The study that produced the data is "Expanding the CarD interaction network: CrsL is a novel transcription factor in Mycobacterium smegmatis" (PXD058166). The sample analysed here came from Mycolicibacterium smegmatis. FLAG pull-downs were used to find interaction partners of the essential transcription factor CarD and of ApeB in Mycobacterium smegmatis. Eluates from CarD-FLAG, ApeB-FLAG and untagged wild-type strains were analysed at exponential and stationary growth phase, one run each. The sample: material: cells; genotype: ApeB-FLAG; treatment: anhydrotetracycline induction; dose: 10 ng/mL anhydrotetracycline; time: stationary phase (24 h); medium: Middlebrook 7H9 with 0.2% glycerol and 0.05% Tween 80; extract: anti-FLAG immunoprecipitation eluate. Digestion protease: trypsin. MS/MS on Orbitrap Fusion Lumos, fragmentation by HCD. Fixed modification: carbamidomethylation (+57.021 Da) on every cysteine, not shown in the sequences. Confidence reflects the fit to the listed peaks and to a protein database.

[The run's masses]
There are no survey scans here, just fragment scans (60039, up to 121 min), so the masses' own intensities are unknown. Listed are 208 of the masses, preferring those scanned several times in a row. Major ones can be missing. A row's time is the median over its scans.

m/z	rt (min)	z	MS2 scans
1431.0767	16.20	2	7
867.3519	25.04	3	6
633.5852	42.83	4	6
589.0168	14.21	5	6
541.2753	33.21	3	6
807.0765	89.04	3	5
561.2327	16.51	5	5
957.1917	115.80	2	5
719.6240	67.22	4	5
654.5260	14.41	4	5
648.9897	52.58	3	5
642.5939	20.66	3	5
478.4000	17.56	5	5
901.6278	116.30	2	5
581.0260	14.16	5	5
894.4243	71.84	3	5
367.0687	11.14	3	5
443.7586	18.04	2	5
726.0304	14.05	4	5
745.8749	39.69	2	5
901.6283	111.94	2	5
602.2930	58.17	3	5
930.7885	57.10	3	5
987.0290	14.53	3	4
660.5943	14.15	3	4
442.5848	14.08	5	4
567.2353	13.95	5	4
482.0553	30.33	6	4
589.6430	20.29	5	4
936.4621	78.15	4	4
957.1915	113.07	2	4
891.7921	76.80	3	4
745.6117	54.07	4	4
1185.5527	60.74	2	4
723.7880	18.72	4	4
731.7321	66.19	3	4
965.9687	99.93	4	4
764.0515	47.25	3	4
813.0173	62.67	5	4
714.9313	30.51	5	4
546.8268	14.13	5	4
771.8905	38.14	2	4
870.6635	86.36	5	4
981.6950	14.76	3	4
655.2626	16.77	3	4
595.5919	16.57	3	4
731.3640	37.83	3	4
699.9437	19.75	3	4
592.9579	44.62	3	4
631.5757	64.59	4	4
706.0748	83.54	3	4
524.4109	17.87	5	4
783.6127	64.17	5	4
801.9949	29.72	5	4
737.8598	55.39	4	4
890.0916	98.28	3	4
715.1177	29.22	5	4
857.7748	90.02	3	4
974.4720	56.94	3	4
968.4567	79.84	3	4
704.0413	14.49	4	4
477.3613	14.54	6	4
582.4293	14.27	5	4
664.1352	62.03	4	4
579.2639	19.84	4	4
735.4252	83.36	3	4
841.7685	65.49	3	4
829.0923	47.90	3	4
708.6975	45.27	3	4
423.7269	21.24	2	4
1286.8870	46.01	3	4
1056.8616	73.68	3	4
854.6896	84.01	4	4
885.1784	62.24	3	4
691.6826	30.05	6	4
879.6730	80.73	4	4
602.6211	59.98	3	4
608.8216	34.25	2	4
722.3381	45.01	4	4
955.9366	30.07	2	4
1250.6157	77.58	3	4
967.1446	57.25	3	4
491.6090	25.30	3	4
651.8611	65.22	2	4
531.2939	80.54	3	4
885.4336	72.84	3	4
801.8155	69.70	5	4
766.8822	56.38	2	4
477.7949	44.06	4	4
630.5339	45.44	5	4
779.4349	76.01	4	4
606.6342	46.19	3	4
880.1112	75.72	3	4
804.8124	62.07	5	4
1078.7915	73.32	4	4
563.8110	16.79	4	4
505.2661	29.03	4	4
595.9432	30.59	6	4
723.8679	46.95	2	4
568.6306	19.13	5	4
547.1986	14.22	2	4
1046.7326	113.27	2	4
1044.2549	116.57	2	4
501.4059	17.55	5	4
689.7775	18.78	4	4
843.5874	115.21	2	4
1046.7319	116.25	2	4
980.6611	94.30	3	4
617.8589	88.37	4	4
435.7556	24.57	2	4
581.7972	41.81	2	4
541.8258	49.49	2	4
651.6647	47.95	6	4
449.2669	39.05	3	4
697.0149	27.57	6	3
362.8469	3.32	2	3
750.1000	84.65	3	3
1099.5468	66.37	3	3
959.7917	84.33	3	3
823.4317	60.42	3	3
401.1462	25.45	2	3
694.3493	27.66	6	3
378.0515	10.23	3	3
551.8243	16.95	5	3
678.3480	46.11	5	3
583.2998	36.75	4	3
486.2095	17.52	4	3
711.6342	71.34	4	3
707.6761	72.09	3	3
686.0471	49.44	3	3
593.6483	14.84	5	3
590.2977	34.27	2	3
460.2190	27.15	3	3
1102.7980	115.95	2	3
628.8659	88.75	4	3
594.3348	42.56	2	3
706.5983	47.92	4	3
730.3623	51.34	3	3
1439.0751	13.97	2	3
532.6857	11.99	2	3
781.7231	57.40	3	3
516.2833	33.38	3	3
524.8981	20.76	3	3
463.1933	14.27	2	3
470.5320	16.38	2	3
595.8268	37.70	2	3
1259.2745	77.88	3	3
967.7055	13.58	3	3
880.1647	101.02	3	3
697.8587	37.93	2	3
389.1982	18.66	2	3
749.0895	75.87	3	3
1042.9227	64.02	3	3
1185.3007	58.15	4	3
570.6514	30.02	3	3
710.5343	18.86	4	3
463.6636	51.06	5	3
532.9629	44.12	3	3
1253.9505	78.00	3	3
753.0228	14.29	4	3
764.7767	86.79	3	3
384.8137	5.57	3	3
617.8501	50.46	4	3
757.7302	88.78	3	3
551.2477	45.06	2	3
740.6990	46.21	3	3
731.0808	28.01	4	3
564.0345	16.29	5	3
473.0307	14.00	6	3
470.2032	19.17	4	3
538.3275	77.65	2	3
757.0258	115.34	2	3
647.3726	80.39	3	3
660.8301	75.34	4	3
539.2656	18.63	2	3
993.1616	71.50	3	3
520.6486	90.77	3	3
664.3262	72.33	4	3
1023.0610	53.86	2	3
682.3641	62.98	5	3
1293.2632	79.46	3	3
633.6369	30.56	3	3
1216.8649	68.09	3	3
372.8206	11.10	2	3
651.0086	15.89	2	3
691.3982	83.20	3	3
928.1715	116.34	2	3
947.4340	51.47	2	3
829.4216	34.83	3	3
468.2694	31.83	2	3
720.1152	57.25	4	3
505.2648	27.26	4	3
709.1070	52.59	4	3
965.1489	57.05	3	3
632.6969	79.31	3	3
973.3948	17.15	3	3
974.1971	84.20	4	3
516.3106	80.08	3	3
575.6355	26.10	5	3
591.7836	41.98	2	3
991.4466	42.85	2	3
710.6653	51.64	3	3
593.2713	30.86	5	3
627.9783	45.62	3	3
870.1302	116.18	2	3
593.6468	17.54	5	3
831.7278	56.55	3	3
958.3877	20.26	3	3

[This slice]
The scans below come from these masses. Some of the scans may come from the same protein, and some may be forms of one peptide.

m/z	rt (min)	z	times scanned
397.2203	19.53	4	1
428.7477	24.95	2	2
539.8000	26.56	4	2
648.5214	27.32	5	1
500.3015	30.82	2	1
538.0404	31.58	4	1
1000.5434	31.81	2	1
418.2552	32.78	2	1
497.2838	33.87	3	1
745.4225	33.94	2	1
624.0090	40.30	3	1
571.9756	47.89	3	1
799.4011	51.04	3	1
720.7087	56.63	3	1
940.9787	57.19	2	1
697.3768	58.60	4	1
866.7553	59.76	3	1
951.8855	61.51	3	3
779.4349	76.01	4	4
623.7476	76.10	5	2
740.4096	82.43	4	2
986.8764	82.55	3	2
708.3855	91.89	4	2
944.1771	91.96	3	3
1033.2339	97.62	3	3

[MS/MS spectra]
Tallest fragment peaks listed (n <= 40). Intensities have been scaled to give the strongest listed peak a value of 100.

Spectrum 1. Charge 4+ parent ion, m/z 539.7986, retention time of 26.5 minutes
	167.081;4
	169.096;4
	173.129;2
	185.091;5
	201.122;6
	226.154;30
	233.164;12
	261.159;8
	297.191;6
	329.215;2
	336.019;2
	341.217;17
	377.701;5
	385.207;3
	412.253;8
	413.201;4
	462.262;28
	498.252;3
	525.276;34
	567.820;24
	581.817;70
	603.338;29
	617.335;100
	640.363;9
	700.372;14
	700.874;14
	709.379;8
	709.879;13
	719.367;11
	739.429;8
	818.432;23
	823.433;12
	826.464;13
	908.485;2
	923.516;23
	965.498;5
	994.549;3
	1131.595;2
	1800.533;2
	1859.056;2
First choice: RSRPQEPPTLAPSVEVAPKP
Assignment confidence: confident, 99%
Protein: Cell wall synthesis protein CwsA (cwsA, A0QNF5)
Assigned peaks:
  167.081 internal PS-18
  169.096 internal AP
  185.091 internal PS
  226.154 y(2)-18
  297.191 internal APK
  341.217 y(3)
  377.701 b(6)^2
  412.253 y(4)
  413.201 internal PSVE
  462.262 y(9)^2
  525.276 b(9)^2
  581.817 b(10)^2
  617.335 b(11)^2
  640.363 y(6)
  700.372 b(13)-18^2
  700.874 b(13)-18^2 isotope
  709.379 b(13)^2
  709.879 b(13)^2 isotope
  739.429 y(7)
  823.433 b(15)^2
  826.464 y(8)
  908.485 b(17)^2
  923.516 y(9)
  994.549 y(10)

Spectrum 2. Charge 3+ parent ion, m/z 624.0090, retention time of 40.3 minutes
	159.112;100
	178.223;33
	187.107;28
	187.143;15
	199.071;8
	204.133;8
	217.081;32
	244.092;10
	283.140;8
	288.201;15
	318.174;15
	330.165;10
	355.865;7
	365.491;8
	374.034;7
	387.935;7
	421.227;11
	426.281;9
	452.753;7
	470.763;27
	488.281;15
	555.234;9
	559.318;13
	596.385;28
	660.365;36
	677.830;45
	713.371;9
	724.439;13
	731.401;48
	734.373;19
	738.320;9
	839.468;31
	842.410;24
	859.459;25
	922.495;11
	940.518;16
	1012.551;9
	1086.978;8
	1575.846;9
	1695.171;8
First choice: RGVLGIGADTAQATAAELR
Assignment confidence: confident, 99%
Protein: Cell wall synthesis protein CwsA (cwsA, A0QNF5)
Assigned peaks:
  244.092 internal GAD
  288.201 y(2)
  421.227 y(8)-18^2
  426.281 b(4)
  470.763 b(10)^2
  488.281 y(4)
  559.318 y(5)
  596.385 b(6)
  660.365 y(6)
  724.439 b(8)
  731.401 y(7)
  839.468 b(9)
  859.459 y(8)
  940.518 b(10)

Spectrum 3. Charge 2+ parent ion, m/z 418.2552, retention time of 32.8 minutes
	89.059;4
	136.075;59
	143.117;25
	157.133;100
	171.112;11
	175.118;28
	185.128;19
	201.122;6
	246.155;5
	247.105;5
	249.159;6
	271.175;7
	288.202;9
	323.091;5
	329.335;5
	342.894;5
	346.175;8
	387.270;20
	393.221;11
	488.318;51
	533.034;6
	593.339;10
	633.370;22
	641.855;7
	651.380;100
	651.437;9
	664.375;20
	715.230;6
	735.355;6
First choice: ALYTVLR
Assignment confidence: probable, 90%
Protein: Uncharacterized protein (MSMEI_3513, I7GA10)
Assigned peaks:
  136.075 Y immonium
  157.133 a(2)
  175.118 y(1)
  185.128 b(2)
  201.122 internal TV
  271.175 y(2)-17
  288.202 y(2)
  387.270 y(3)
  488.318 y(4)
  633.370 y(5)-18
  651.380 y(5)

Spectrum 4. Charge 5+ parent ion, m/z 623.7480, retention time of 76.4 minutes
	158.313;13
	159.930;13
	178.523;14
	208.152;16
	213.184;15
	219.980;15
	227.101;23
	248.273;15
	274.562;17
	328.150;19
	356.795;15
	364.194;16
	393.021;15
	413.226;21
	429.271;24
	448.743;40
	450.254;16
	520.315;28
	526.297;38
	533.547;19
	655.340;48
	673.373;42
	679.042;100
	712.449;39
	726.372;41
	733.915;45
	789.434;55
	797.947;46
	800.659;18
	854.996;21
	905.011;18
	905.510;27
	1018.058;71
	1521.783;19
First choice: QLAAAAEAVAALPETIQEAVQEVVSPPKKR
Assignment confidence: probable, 90%
Protein: Cell wall synthesis protein CwsA (cwsA, A0QNF5)
Assigned peaks:
  227.101 internal PE
  328.150 internal PET
  520.315 y(9)^2
  526.297 b(6)
  655.340 b(7)
  679.042 y(18)^3
  712.449 y(6)
  726.372 b(8)
  733.915 y(13)^2
  789.434 y(14)-17^2
  797.947 y(14)^2
  905.011 y(16)^2
  905.510 y(16)^2 isotope
  1018.058 y(18)^2

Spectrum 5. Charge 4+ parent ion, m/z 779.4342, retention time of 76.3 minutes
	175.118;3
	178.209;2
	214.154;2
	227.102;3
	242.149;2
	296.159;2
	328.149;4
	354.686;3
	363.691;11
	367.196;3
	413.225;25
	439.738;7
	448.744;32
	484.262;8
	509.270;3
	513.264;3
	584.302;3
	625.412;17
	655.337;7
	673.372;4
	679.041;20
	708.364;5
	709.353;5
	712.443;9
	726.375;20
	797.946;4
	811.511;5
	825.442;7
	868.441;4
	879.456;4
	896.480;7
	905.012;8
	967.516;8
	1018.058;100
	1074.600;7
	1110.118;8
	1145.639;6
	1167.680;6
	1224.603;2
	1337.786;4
The same neutral mass as scan 4, in a different charge state and at about the same time. Recurring here: scan 4's b(7), b(8), y(6), y(14)^2, y(16)^2, y(18)^2 and y(18)^3.
First choice: QLAAAAEAVAALPETIQEAVQEVVSPPKKR
Assignment confidence: confident, 99%
Protein: Cell wall synthesis protein CwsA (cwsA, A0QNF5)
Assigned peaks:
  175.118 y(1)
  214.154 a(2)
  227.102 internal PE
  242.149 b(2)
  296.159 b(3)-17
  328.149 internal PET
  367.196 b(4)-17
  509.270 b(6)-17
  625.412 y(5)
  655.337 b(7)
  679.041 y(18)^3
  708.364 b(8)-18
  709.353 b(8)-17
  712.443 y(6)
  726.375 b(8)
  797.946 y(14)^2
  811.511 y(7)
  825.442 b(9)
  879.456 b(10)-17
  896.480 b(10)
  905.012 y(16)^2
  967.516 b(11)
  1018.058 y(18)^2
  1074.600 y(19)^2
  1110.118 y(20)^2
  1145.639 y(21)^2
  1167.680 y(10)
  1337.786 y(12)

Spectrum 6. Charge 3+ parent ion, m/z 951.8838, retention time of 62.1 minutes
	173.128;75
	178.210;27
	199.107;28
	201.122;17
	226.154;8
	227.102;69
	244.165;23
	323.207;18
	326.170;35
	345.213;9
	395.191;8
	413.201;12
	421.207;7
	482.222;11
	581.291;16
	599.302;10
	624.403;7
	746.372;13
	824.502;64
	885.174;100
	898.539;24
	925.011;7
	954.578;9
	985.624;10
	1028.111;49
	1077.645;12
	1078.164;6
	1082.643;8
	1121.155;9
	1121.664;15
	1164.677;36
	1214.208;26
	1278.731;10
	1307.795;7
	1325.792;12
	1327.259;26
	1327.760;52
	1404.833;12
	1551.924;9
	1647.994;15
First choice: TVPEVSSVFIFPPKPKDVLTITLTPK
Assignment confidence: confident, 99%
Assigned peaks:
  173.128 a(2)
  199.107 internal TP
  201.122 b(2)
  226.154 y(2)-18
  227.102 internal PE
  244.165 y(2)
  323.207 internal PPK
  326.170 internal VPE
  345.213 y(3)
  413.201 internal PEVS
  421.207 internal SSVF
  599.302 internal PEVSSV
  824.502 y(15)^2
  885.174 y(24)^3
  954.578 y(17)^2
  985.624 y(9)
  1028.111 y(18)^2
  1077.645 y(19)^2
  1082.643 y(10)-18
  1121.155 y(20)^2
  1121.664 y(20)^2 isotope
  1164.677 y(21)^2
  1214.208 y(22)^2
  1278.731 y(23)^2
  1307.795 y(12)-18
  1325.792 y(12)
  1327.259 y(24)^2
  1327.760 y(24)^2 isotope
  1647.994 y(15)

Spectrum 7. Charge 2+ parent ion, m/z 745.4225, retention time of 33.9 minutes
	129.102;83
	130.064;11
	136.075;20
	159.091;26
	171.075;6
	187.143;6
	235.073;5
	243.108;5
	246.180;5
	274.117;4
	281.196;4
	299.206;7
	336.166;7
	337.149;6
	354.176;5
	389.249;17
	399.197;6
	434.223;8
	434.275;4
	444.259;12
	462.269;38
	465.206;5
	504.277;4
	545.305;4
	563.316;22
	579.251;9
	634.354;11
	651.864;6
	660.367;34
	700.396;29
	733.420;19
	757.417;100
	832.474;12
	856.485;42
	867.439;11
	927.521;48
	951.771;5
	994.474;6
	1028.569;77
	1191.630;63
First choice: GLKYTAVGPVDITR
Assignment confidence: confident, 99%
Protein: Cell wall synthesis protein CwsA (cwsA, A0QNF5)
Assigned peaks:
  136.075 Y immonium
  281.196 b(3)-18
  299.206 b(3)
  389.249 y(3)
  434.275 a(4)
  462.269 b(4)
  504.277 y(4)
  545.305 b(5)-18
  563.316 b(5)
  634.354 b(6)
  660.367 y(12)^2
  700.396 y(6)
  733.420 b(7)
  757.417 y(7)
  856.485 y(8)
  927.521 y(9)
  1028.569 y(10)
  1191.630 y(11)

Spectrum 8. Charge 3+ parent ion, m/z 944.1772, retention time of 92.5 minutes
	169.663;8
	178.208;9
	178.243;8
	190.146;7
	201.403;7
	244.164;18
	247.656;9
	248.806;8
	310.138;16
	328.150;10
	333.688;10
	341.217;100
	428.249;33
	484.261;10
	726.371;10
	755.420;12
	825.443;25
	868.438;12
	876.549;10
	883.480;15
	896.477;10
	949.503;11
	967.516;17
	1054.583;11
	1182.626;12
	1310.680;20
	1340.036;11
Compared with scan 5, this peptide measures about 284.20 Da lighter. Recurring here: that scan's b(8), b(9), b(10) and b(11). Moved by the same mass: scan 5's y(5) to 341.217 (y(3) here), y(6) to 428.249 (y(4) here), y(10) to 883.480 (y(8) here).
First choice: QLAAAAEAVAALPETIQEAVQEVVSPPK
Assignment confidence: probable, 90%
Protein: Cell wall synthesis protein CwsA (cwsA, A0QNF5)
Assigned peaks:
  244.164 y(2)
  310.138 internal PET-18
  328.150 internal PET
  341.217 y(3)
  428.249 y(4)
  726.371 b(8)
  755.420 y(7)
  825.443 b(9)
  883.480 y(8)
  896.477 b(10)
  949.503 b(11)-18
  967.516 b(11)
  1182.626 y(11)
  1310.680 y(12)

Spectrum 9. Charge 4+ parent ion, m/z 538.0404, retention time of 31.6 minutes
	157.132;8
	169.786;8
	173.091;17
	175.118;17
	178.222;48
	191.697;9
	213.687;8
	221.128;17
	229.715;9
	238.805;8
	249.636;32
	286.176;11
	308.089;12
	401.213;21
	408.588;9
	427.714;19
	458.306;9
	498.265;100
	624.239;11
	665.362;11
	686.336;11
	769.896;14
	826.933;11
First choice: TAIIIHEKADNFANIPPER
Assignment confidence: probable, 90%
Protein: Superoxide dismutase [Cu-Zn] (sodC, A0QQQ1)
Assigned peaks:
  173.091 b(2)
  175.118 y(1)
  249.636 y(4)^2
  286.176 b(3)
  401.213 y(3)
  498.265 y(4)
  769.896 b(14)^2

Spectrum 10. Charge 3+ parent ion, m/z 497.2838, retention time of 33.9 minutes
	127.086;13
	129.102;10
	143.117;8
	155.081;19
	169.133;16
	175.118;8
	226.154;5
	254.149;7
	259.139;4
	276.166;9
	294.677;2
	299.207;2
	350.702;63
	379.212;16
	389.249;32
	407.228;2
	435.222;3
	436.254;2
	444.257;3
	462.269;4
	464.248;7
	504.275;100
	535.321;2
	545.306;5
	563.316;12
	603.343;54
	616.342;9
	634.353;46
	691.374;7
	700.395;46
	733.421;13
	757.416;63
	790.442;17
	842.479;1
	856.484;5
The same neutral mass as scan 7, at another charge and at about the same time. The peaks in common include scan 7's b(5), b(6), b(7), y(3), y(4), y(6), y(7) and y(8).
First choice: GLKYTAVGPVDITR
Assignment confidence: confident, 99%
Protein: Cell wall synthesis protein CwsA (cwsA, A0QNF5)
Assigned peaks:
  127.086 internal GP-28
  143.117 a(2)
  155.081 internal GP
  175.118 y(1)
  254.149 internal VGP
  259.139 y(2)-17
  276.166 y(2)
  299.207 b(3)
  350.702 y(6)^2
  379.212 y(7)^2
  389.249 y(3)
  435.222 internal YTAV
  462.269 b(4)
  464.248 internal KYTA
  504.275 y(4)
  535.321 a(5)
  545.306 b(5)-18
  563.316 b(5)
  603.343 y(5)
  616.342 b(6)-18
  634.353 b(6)
  700.395 y(6)
  733.421 b(7)
  757.416 y(7)
  790.442 b(8)
  856.484 y(8)

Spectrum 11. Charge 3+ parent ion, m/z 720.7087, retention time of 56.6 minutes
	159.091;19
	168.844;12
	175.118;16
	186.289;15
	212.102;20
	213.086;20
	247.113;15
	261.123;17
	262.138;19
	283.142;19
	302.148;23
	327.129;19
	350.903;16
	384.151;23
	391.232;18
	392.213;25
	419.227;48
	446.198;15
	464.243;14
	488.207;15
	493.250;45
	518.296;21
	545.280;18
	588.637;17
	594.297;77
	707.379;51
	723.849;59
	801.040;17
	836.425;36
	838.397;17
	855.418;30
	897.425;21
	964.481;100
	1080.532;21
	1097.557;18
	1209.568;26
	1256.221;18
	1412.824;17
First choice: FTAVVPVPNDGVGAEITFNGR
Assignment confidence: confident, 99%
Protein: MaoC family protein (MSMEG_1341, A0QS41)
Assigned peaks:
  175.118 y(1)
  212.102 internal PN
  302.148 b(3)-18
  327.129 internal PND
  384.151 internal PNDG
  391.232 a(4)
  419.227 b(4)
  493.250 y(4)
  518.296 b(5)
  594.297 y(5)
  707.379 y(6)
  723.849 y(14)^2
  836.425 y(7)
  964.481 y(9)
  1080.532 b(11)-17
  1097.557 b(11)

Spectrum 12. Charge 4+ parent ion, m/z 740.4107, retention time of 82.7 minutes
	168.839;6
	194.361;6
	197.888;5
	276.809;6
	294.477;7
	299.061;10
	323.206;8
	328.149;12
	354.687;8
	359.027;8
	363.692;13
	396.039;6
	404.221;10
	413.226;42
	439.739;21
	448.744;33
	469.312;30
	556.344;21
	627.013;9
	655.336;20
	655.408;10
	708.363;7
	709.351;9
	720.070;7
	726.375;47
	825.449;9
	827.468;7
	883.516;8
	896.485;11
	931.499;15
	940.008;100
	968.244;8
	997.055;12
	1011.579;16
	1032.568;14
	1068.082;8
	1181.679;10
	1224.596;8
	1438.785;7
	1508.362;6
Against scan 8, this peptide measures about 128.10 Da heavier. Shared peaks include that scan's b(8), b(9) and b(10). Shifted by that mass: that scan's y(3) to 469.312 (y(4) here), y(4) to 556.344 (y(5) here), y(7) to 883.516 (y(8) here), y(8) to 1011.579 (y(9) here), y(12) to 1438.785 (y(13) here).
First choice: QLAAAAEAVAALPETIQEAVQEVVSPPKK
Assignment confidence: probable, 90%
Protein: Cell wall synthesis protein CwsA (cwsA, A0QNF5)
Assigned peaks:
  323.206 internal PPK
  328.149 internal PET
  469.312 y(4)
  556.344 y(5)
  627.013 y(17)^3
  655.336 b(7)
  655.408 y(6)
  708.363 b(8)-18
  709.351 b(8)-17
  726.375 b(8)
  825.449 b(9)
  883.516 y(8)
  896.485 b(10)
  931.499 y(17)-17^2
  940.008 y(17)^2
  1011.579 y(9)
  1181.679 y(11)
  1438.785 y(13)

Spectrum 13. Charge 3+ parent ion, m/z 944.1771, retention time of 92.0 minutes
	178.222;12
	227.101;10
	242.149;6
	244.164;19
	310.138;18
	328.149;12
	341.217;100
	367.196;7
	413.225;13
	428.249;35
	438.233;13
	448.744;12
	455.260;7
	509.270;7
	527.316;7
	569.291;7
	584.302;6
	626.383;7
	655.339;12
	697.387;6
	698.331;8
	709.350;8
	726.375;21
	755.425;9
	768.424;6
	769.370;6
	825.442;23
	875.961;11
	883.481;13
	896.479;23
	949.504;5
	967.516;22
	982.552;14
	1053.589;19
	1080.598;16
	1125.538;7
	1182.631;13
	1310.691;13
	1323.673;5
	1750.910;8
Same precursor as scan 8. Recurring here: that scan's b(11), y(2), y(3), y(4), y(7), y(8), y(11) and y(12).
First choice: QLAAAAEAVAALPETIQEAVQEVVSPPK
Assignment confidence: confident, 99%
Protein: Cell wall synthesis protein CwsA (cwsA, A0QNF5)
Assigned peaks:
  227.101 internal PE
  242.149 b(2)
  244.164 y(2)
  310.138 internal PET-18
  328.149 internal PET
  341.217 y(3)
  367.196 b(4)-17
  428.249 y(4)
  438.233 b(5)-17
  455.260 b(5)
  509.270 b(6)-17
  527.316 y(5)
  569.291 internal PETIQ
  626.383 y(6)
  655.339 b(7)
  698.331 internal PETIQE
  709.350 b(8)-17
  726.375 b(8)
  755.425 y(7)
  825.442 b(9)
  875.961 y(16)^2
  883.481 y(8)
  896.479 b(10)
  949.504 b(11)-18
  967.516 b(11)
  982.552 y(9)
  1053.589 y(10)
  1080.598 b(12)
  1182.631 y(11)
  1310.691 y(12)
  1750.910 y(16)

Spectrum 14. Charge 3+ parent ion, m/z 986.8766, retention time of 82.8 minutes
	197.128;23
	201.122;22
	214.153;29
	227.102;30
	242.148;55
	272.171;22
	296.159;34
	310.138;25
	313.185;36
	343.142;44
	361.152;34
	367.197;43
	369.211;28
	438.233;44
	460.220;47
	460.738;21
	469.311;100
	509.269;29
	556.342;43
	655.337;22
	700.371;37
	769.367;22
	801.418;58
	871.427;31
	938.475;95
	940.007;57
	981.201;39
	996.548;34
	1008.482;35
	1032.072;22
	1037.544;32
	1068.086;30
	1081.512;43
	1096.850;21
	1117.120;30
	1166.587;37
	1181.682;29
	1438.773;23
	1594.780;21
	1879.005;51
Same neutral mass as scan 12, in a different charge state and at about the same time. Recurring here: scan 12's b(7), y(4), y(5), y(11), y(13) and y(17)^2.
First choice: QLAAAAEAVAALPETIQEAVQEVVSPPKK
Assignment confidence: probable, 90%
Protein: Cell wall synthesis protein CwsA (cwsA, A0QNF5)
Assigned peaks:
  214.153 a(2)
  227.102 internal PE
  242.148 b(2)
  296.159 b(3)-17
  313.185 b(3)
  367.197 b(4)-17
  438.233 b(5)-17
  469.311 y(4)
  509.269 b(6)-17
  556.342 y(5)
  655.337 b(7)
  940.007 y(17)^2
  981.201 parent-17^3
  996.548 y(18)^2
  1032.072 y(19)^2
  1117.120 y(21)^2
  1181.682 y(11)
  1438.773 y(13)
  1879.005 y(17)
Probably mixed in: VTCVVVDISKDDPEVQFSWFVDDVEVHTAQTQPR, charge 4, m/z 987.23; its peaks: b(2) 201.122, y(2) 272.171, b(3) 361.152, b(4) 460.220, y(6) 700.371, y(7) 801.418, y(8) 938.475, y(9) 1037.544, y(10) 1166.587, y(14) 1594.780

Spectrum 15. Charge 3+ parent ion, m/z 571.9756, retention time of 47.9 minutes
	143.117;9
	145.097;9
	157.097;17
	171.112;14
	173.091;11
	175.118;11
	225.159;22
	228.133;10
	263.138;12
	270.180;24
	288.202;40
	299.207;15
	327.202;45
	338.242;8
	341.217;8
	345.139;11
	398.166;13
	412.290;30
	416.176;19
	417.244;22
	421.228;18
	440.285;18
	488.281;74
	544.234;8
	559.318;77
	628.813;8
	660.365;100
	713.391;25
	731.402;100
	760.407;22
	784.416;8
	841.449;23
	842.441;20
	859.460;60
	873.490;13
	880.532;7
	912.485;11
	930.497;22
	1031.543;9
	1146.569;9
Compared with scan 2, the neutral mass is about 156.10 Da lighter. Recurring here: scan 2's y(2), y(4), y(5), y(6), y(7) and y(8). Shifted by that mass: that scan's b(4) to 270.180 (b(3) here), b(6) to 440.285 (b(5) here), b(10) to 784.416 (b(9) here).
First choice: GVLGIGADTAQATAAELR
Assignment confidence: confident, 99%
Protein: Cell wall synthesis protein CwsA (cwsA, A0QNF5)
Assigned peaks:
  143.117 internal LG-28
  145.097 internal TA-28
  157.097 b(2)
  171.112 internal LG
  173.091 internal TA
  175.118 y(1)
  228.133 internal GIG
  270.180 b(3)
  288.202 y(2)
  299.207 a(4)
  327.202 b(4)
  341.217 internal LGIG
  345.139 internal GADT
  412.290 a(5)
  416.176 internal DTAQ
  417.244 y(3)
  421.228 y(8)-18^2
  440.285 b(5)
  488.281 y(4)
  559.318 y(5)
  628.813 y(13)-18^2
  660.365 y(6)
  713.391 y(7)-18
  731.402 y(7)
  784.416 b(9)
  841.449 y(8)-18
  842.441 y(8)-17
  859.460 y(8)
  912.485 y(9)-18
  930.497 y(9)
  1031.543 y(10)
  1146.569 y(11)

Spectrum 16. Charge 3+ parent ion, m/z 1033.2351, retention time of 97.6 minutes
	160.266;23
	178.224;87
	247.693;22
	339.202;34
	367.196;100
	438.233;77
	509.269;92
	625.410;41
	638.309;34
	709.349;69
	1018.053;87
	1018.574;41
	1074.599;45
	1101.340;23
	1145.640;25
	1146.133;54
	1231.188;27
Compared with scan 4, this peptide measures about 17.02 Da lighter. Recurring here: that scan's y(18)^2. Moved by the same mass: scan 4's b(6) to 509.269, b(7) to 638.309, b(8) to 709.349.
First choice: [Gln->pyro-Glu]-QLAAAAEAVAALPETIQEAVQEVVSPPKKR
Assignment confidence: probable, 90%
Protein: Cell wall synthesis protein CwsA (cwsA, A0QNF5)
Assigned peaks:
  339.202 a(4)
  367.196 b(4)
  438.233 b(5)
  509.269 b(6)
  625.410 y(5)
  638.309 b(7)
  709.349 b(8)
  1018.053 y(18)^2
  1074.599 y(19)^2
  1145.640 y(21)^2
  1146.133 y(21)^2 isotope

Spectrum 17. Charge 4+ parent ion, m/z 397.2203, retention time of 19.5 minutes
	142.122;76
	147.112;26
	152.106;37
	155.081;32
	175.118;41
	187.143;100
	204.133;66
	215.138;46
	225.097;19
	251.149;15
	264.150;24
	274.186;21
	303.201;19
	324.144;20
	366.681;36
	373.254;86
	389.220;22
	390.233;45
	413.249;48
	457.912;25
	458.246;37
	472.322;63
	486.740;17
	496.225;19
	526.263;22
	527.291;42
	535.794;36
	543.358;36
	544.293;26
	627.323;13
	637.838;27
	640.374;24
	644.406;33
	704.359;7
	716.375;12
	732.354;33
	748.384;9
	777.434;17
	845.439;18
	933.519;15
First choice: LTPGFHGVHIHSVGK
Assignment confidence: confident, 99%
Protein: Superoxide dismutase [Cu-Zn] (sodC, A0QQQ1)
Assigned peaks:
  147.112 y(1)
  152.106 y(3)^2
  155.081 internal PG
  187.143 a(2)
  204.133 y(2)
  215.138 b(2)
  225.097 internal HS
  251.149 internal HI
  264.150 y(5)^2
  303.201 y(3)
  389.220 y(7)^2
  390.233 y(4)
  457.912 y(13)^3
  458.246 y(13)^3 isotope
  496.225 internal PGFHG
  527.291 y(5)
  535.794 y(10)^2
  637.838 y(12)^2
  640.374 y(6)
  777.434 y(7)
  933.519 y(9)
Probably mixed in: KGQVMTAVVVR, charge 3, m/z 396.57; its peaks: y(1) 175.118, y(2) 274.186, y(3) 373.254, b(4) 413.249, y(4) 472.322, y(5) 543.358, y(6) 644.406, b(7) 716.375

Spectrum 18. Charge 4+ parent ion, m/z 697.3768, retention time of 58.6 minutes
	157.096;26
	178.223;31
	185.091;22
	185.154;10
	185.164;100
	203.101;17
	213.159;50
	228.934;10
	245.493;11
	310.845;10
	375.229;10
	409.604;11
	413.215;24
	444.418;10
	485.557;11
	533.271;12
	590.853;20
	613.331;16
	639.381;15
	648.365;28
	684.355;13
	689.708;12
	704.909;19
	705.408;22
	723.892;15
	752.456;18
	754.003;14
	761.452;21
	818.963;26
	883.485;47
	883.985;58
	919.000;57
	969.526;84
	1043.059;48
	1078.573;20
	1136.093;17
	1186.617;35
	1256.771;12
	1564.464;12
First choice: LVTTTDAFTAEDLLDGAKTAIIIHEK
Assignment confidence: confident, 99%
Protein: Superoxide dismutase [Cu-Zn] (sodC, A0QQQ1)
Assigned peaks:
  185.091 internal TT-18
  185.164 a(2)
  203.101 internal TT
  213.159 b(2)
  375.229 y(10)^3
  413.215 y(3)
  590.853 y(11)^2
  639.381 y(5)
  648.365 y(12)^2
  684.355 b(7)-18
  704.909 y(13)^2
  705.408 y(13)^2 isotope
  752.456 y(6)
  761.452 y(14)^2
  818.963 y(15)^2
  883.485 y(16)^2
  883.985 y(16)^2 isotope
  919.000 y(17)^2
  969.526 y(18)^2
  1043.059 y(19)^2
  1078.573 y(20)^2
  1136.093 y(21)^2
  1186.617 y(22)^2

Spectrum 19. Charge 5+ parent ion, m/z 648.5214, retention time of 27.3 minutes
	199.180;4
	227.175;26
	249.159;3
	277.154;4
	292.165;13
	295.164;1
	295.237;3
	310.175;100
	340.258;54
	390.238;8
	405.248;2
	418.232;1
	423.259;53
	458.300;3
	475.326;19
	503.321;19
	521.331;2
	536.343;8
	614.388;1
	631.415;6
First choice: none found

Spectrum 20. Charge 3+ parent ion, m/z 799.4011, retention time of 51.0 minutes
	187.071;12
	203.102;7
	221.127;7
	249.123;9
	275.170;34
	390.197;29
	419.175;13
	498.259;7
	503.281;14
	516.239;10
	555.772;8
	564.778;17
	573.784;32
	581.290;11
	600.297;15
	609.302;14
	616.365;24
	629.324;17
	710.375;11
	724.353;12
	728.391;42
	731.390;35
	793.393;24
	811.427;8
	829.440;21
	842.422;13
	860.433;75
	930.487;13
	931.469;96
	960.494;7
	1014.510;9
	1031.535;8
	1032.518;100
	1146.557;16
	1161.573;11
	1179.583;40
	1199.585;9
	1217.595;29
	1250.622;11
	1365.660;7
First choice: ADGSGKLVTTTDAFTAEDLLDGAK
Assignment confidence: confident, 99%
Protein: Superoxide dismutase [Cu-Zn] (sodC, A0QQQ1)
Assigned peaks:
  187.071 b(2)
  203.102 internal TT
  221.127 internal FT-28
  249.123 internal FT
  275.170 y(3)
  390.197 y(4)
  419.175 internal TTTD
  503.281 y(5)
  516.239 b(6)
  564.778 b(12)-18^2
  573.784 b(12)^2
  581.290 y(11)-18^2
  600.297 b(13)-18^2
  609.302 b(13)^2
  616.365 y(6)
  629.324 b(7)
  710.375 b(8)-18
  724.353 b(15)-18^2
  728.391 b(8)
  731.390 y(7)
  793.393 parent-18^3
  811.427 b(9)-18
  829.440 b(9)
  842.422 y(8)-18
  860.433 y(8)
  930.487 b(10)
  931.469 y(9)
  1014.510 b(11)-17
  1031.535 b(11)
  1032.518 y(10)
  1146.557 b(12)
  1161.573 y(11)-18
  1179.583 y(11)
  1199.585 b(13)-18
  1217.595 b(13)
  1250.622 y(12)
  1365.660 y(13)

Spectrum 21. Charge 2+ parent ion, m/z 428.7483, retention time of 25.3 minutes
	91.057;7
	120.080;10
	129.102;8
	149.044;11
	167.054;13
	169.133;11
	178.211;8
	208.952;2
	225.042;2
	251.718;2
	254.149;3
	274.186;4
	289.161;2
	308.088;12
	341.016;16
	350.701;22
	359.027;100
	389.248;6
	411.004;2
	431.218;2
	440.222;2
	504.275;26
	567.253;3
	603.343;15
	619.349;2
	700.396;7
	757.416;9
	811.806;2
Compared with scan 10, the neutral mass is about 633.35 Da lighter. Shared peaks include that scan's y(3), y(4), y(5), y(6), y(6)^2 and y(7).
First choice: VGPVDITR
Assignment confidence: confident, 99%
Protein: Cell wall synthesis protein CwsA (cwsA, A0QNF5)
Assigned peaks:
  129.102 a(2)
  254.149 b(3)
  350.701 y(6)^2
  389.248 y(3)
  504.275 y(4)
  603.343 y(5)
  700.396 y(6)
  757.416 y(7)

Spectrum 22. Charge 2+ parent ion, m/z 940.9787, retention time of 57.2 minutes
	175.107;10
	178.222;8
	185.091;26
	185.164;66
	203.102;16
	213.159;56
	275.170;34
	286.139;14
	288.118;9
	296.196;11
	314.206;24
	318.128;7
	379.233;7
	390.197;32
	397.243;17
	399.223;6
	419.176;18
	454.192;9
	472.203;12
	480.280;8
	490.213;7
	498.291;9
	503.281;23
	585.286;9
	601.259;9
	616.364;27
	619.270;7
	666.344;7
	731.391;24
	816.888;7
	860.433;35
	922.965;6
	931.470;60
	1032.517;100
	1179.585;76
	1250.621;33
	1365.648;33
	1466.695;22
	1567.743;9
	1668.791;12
Compared with scan 20, this peptide measures about 515.24 Da lighter. Shared peaks include scan 20's y(6), y(7), y(8), y(9), y(10), y(11), y(12) and y(13). Shifted by that mass: that scan's b(8) to 213.159 (b(2) here), b(9) to 314.206 (b(3) here).
First choice: LVTTTDAFTAEDLLDGAK
Assignment confidence: confident, 99%
Protein: Superoxide dismutase [Cu-Zn] (sodC, A0QQQ1)
Assigned peaks:
  175.107 internal TT-28
  185.091 internal TT-18
  185.164 a(2)
  203.102 internal TT
  213.159 b(2)
  275.170 y(3)
  286.139 internal LDG
  288.118 internal TDA
  296.196 b(3)-18
  314.206 b(3)
  318.128 internal TTD
  390.197 y(4)
  397.243 b(4)-18
  399.223 internal LLDG
  419.176 internal TTTD
  498.291 b(5)-18
  503.281 y(5)
  616.364 y(6)
  731.391 y(7)
  860.433 y(8)
  931.470 y(9)
  1032.517 y(10)
  1179.585 y(11)
  1250.621 y(12)
  1365.648 y(13)
  1466.695 y(14)
  1567.743 y(15)
  1668.791 y(16)

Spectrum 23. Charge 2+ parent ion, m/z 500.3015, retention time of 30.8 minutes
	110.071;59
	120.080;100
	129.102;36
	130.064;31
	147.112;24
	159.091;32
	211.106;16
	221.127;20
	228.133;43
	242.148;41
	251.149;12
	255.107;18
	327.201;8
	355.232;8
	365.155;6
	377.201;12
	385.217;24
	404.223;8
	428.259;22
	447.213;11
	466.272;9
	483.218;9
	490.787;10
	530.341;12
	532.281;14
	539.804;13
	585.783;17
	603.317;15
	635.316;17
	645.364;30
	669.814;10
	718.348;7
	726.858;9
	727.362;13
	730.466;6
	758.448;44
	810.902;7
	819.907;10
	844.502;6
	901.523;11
First choice: LQILQAASR
Assignment confidence: probable, 85%
Alternatives: another sequence or form (unlikely, 15%)
Protein: TetR-family transcriptional regulator (MSMEI_2142, I7FZJ6)
Assigned peaks:
  242.148 b(2)
  355.232 b(3)
  404.223 y(4)
  532.281 y(5)
  645.364 y(6)
  758.448 y(7)

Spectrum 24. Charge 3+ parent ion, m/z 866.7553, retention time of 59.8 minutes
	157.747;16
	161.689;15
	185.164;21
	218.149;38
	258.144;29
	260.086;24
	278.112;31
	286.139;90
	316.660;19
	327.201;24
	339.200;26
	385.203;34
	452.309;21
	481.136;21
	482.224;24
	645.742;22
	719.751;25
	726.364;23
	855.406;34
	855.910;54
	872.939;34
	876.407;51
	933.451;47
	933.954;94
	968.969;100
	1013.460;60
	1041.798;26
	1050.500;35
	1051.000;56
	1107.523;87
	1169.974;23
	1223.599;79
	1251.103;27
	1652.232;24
First choice: GDLVNYAGVSGDLNPIHWDDEIAK
Assignment confidence: probable, 90%
Protein: MaoC family protein (MSMEG_1341, A0QS41)
Assigned peaks:
  218.149 y(2)
  258.144 a(3)
  260.086 internal SGD
  278.112 internal NY
  286.139 b(3)
  327.201 internal LVN
  385.203 b(4)
  482.224 b(5)-17
  855.406 y(15)^2
  855.910 y(15)^2 isotope
  876.407 y(7)
  933.451 y(17)^2
  933.954 y(17)^2 isotope
  968.969 y(18)^2
  1013.460 y(8)
  1050.500 y(19)^2
  1051.000 y(19)^2 isotope
  1107.523 y(20)^2
  1223.599 y(10)

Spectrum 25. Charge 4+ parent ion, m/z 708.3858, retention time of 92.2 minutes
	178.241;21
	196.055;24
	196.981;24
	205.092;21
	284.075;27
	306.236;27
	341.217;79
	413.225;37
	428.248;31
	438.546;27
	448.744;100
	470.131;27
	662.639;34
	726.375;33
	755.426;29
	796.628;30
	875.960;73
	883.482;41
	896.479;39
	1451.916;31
Same neutral mass as scan 8, in a different charge state and at about the same time. Recurring here: that scan's b(8), b(10), y(3), y(4), y(7) and y(8).
First choice: QLAAAAEAVAALPETIQEAVQEVVSPPK
Assignment confidence: probable, 90%
Protein: Cell wall synthesis protein CwsA (cwsA, A0QNF5)
Assigned peaks:
  341.217 y(3)
  428.248 y(4)
  726.375 b(8)
  755.426 y(7)
  875.960 y(16)^2
  883.482 y(8)
  896.479 b(10)

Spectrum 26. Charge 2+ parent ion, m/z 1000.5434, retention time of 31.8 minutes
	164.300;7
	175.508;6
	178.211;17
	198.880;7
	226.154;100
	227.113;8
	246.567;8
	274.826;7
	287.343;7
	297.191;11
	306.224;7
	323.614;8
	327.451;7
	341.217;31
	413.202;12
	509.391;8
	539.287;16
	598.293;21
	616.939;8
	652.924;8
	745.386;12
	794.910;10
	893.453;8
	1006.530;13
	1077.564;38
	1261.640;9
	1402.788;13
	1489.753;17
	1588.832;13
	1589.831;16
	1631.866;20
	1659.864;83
Compared with scan 1, the neutral mass is about 156.09 Da lighter. The peaks in common include scan 1's y(3). Shifted by that mass, divided by the ion's charge: that scan's b(11)^2 to 539.287 (b(10)^2 here), b(15)^2 to 745.386 (b(14)^2 here).
First choice: SRPQEPPTLAPSVEVAPKP
Assignment confidence: probable, 85%
Alternatives: another sequence or form (unlikely, 15%)
Protein: Cell wall synthesis protein CwsA (cwsA, A0QNF5)
Assigned peaks:
  226.154 y(2)-18
  227.113 b(2)-17
  297.191 internal APK
  341.217 y(3)
  413.202 internal PSVE
  539.287 b(10)^2
  598.293 b(5)
  745.386 b(14)^2
  794.910 b(15)^2
  893.453 b(8)
  1006.530 b(9)
  1077.564 b(10)
  1261.640 b(12)
  1402.788 y(14)
  1489.753 b(14)
  1588.832 b(15)
  1589.831 b(15) isotope
  1631.866 a(16)
  1659.864 b(16)

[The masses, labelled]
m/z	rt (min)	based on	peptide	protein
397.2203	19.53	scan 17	LTPGFHGVHIHSVGK	sodC
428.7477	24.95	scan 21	VGPVDITR	cwsA
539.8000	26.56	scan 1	RSRPQEPPTLAPSVEVAPKP	cwsA
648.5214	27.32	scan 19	unknown	-
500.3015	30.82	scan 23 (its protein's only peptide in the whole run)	LQILQAASR	TetR-family transcriptional regulator (I7FZJ6) (rests on one peptide)
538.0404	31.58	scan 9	TAIIIHEKADNFANIPPER	sodC
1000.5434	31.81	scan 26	SRPQEPPTLAPSVEVAPKP	cwsA
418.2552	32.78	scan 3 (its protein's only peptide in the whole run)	ALYTVLR	Uncharacterized protein (I7GA10) (rests on one peptide)
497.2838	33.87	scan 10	GLKYTAVGPVDITR	cwsA
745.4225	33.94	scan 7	GLKYTAVGPVDITR	cwsA
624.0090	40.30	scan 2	RGVLGIGADTAQATAAELR	cwsA
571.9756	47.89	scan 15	GVLGIGADTAQATAAELR	cwsA
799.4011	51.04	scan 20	ADGSGKLVTTTDAFTAEDLLDGAK	sodC
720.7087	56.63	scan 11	FTAVVPVPNDGVGAEITFNGR	MaoC family protein (A0QS41)
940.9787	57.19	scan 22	LVTTTDAFTAEDLLDGAK	sodC
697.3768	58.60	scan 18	LVTTTDAFTAEDLLDGAKTAIIIHEK	sodC
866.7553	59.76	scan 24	GDLVNYAGVSGDLNPIHWDDEIAK	MaoC family protein (A0QS41)
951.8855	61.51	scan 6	TVPEVSSVFIFPPKPKDVLTITLTPK	-
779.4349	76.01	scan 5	QLAAAAEAVAALPETIQEAVQEVVSPPKKR	cwsA
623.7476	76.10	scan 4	QLAAAAEAVAALPETIQEAVQEVVSPPKKR	cwsA
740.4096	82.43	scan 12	QLAAAAEAVAALPETIQEAVQEVVSPPKK	cwsA
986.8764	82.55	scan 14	QLAAAAEAVAALPETIQEAVQEVVSPPKK	cwsA
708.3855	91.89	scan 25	QLAAAAEAVAALPETIQEAVQEVVSPPK	cwsA
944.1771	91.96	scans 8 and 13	QLAAAAEAVAALPETIQEAVQEVVSPPK	cwsA
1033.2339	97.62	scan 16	[Gln->pyro-Glu]-QLAAAAEAVAALPETIQEAVQEVVSPPKKR	cwsA

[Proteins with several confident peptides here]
- Scans 1, 2, 4, 5, 7, 8, 10, 12, 13, 14, 15, 16, 21, 25 and 26: 9 peptides of Cell wall synthesis protein CwsA (cwsA, A0QNF5). These scans cover residues 18-49, 60-89 and 117-136 of its 136 residues.
- Scans 9, 17, 18, 20 and 22: 5 peptides of Superoxide dismutase [Cu-Zn] (sodC, A0QQQ1). These scans cover residues 104-118 and 162-204 of its 236 residues.
- Scans 11 and 24: 2 peptides of MaoC family protein (MSMEG_1341, A0QS41). These scans cover residues 25-48 and 87-107 of its 142 residues.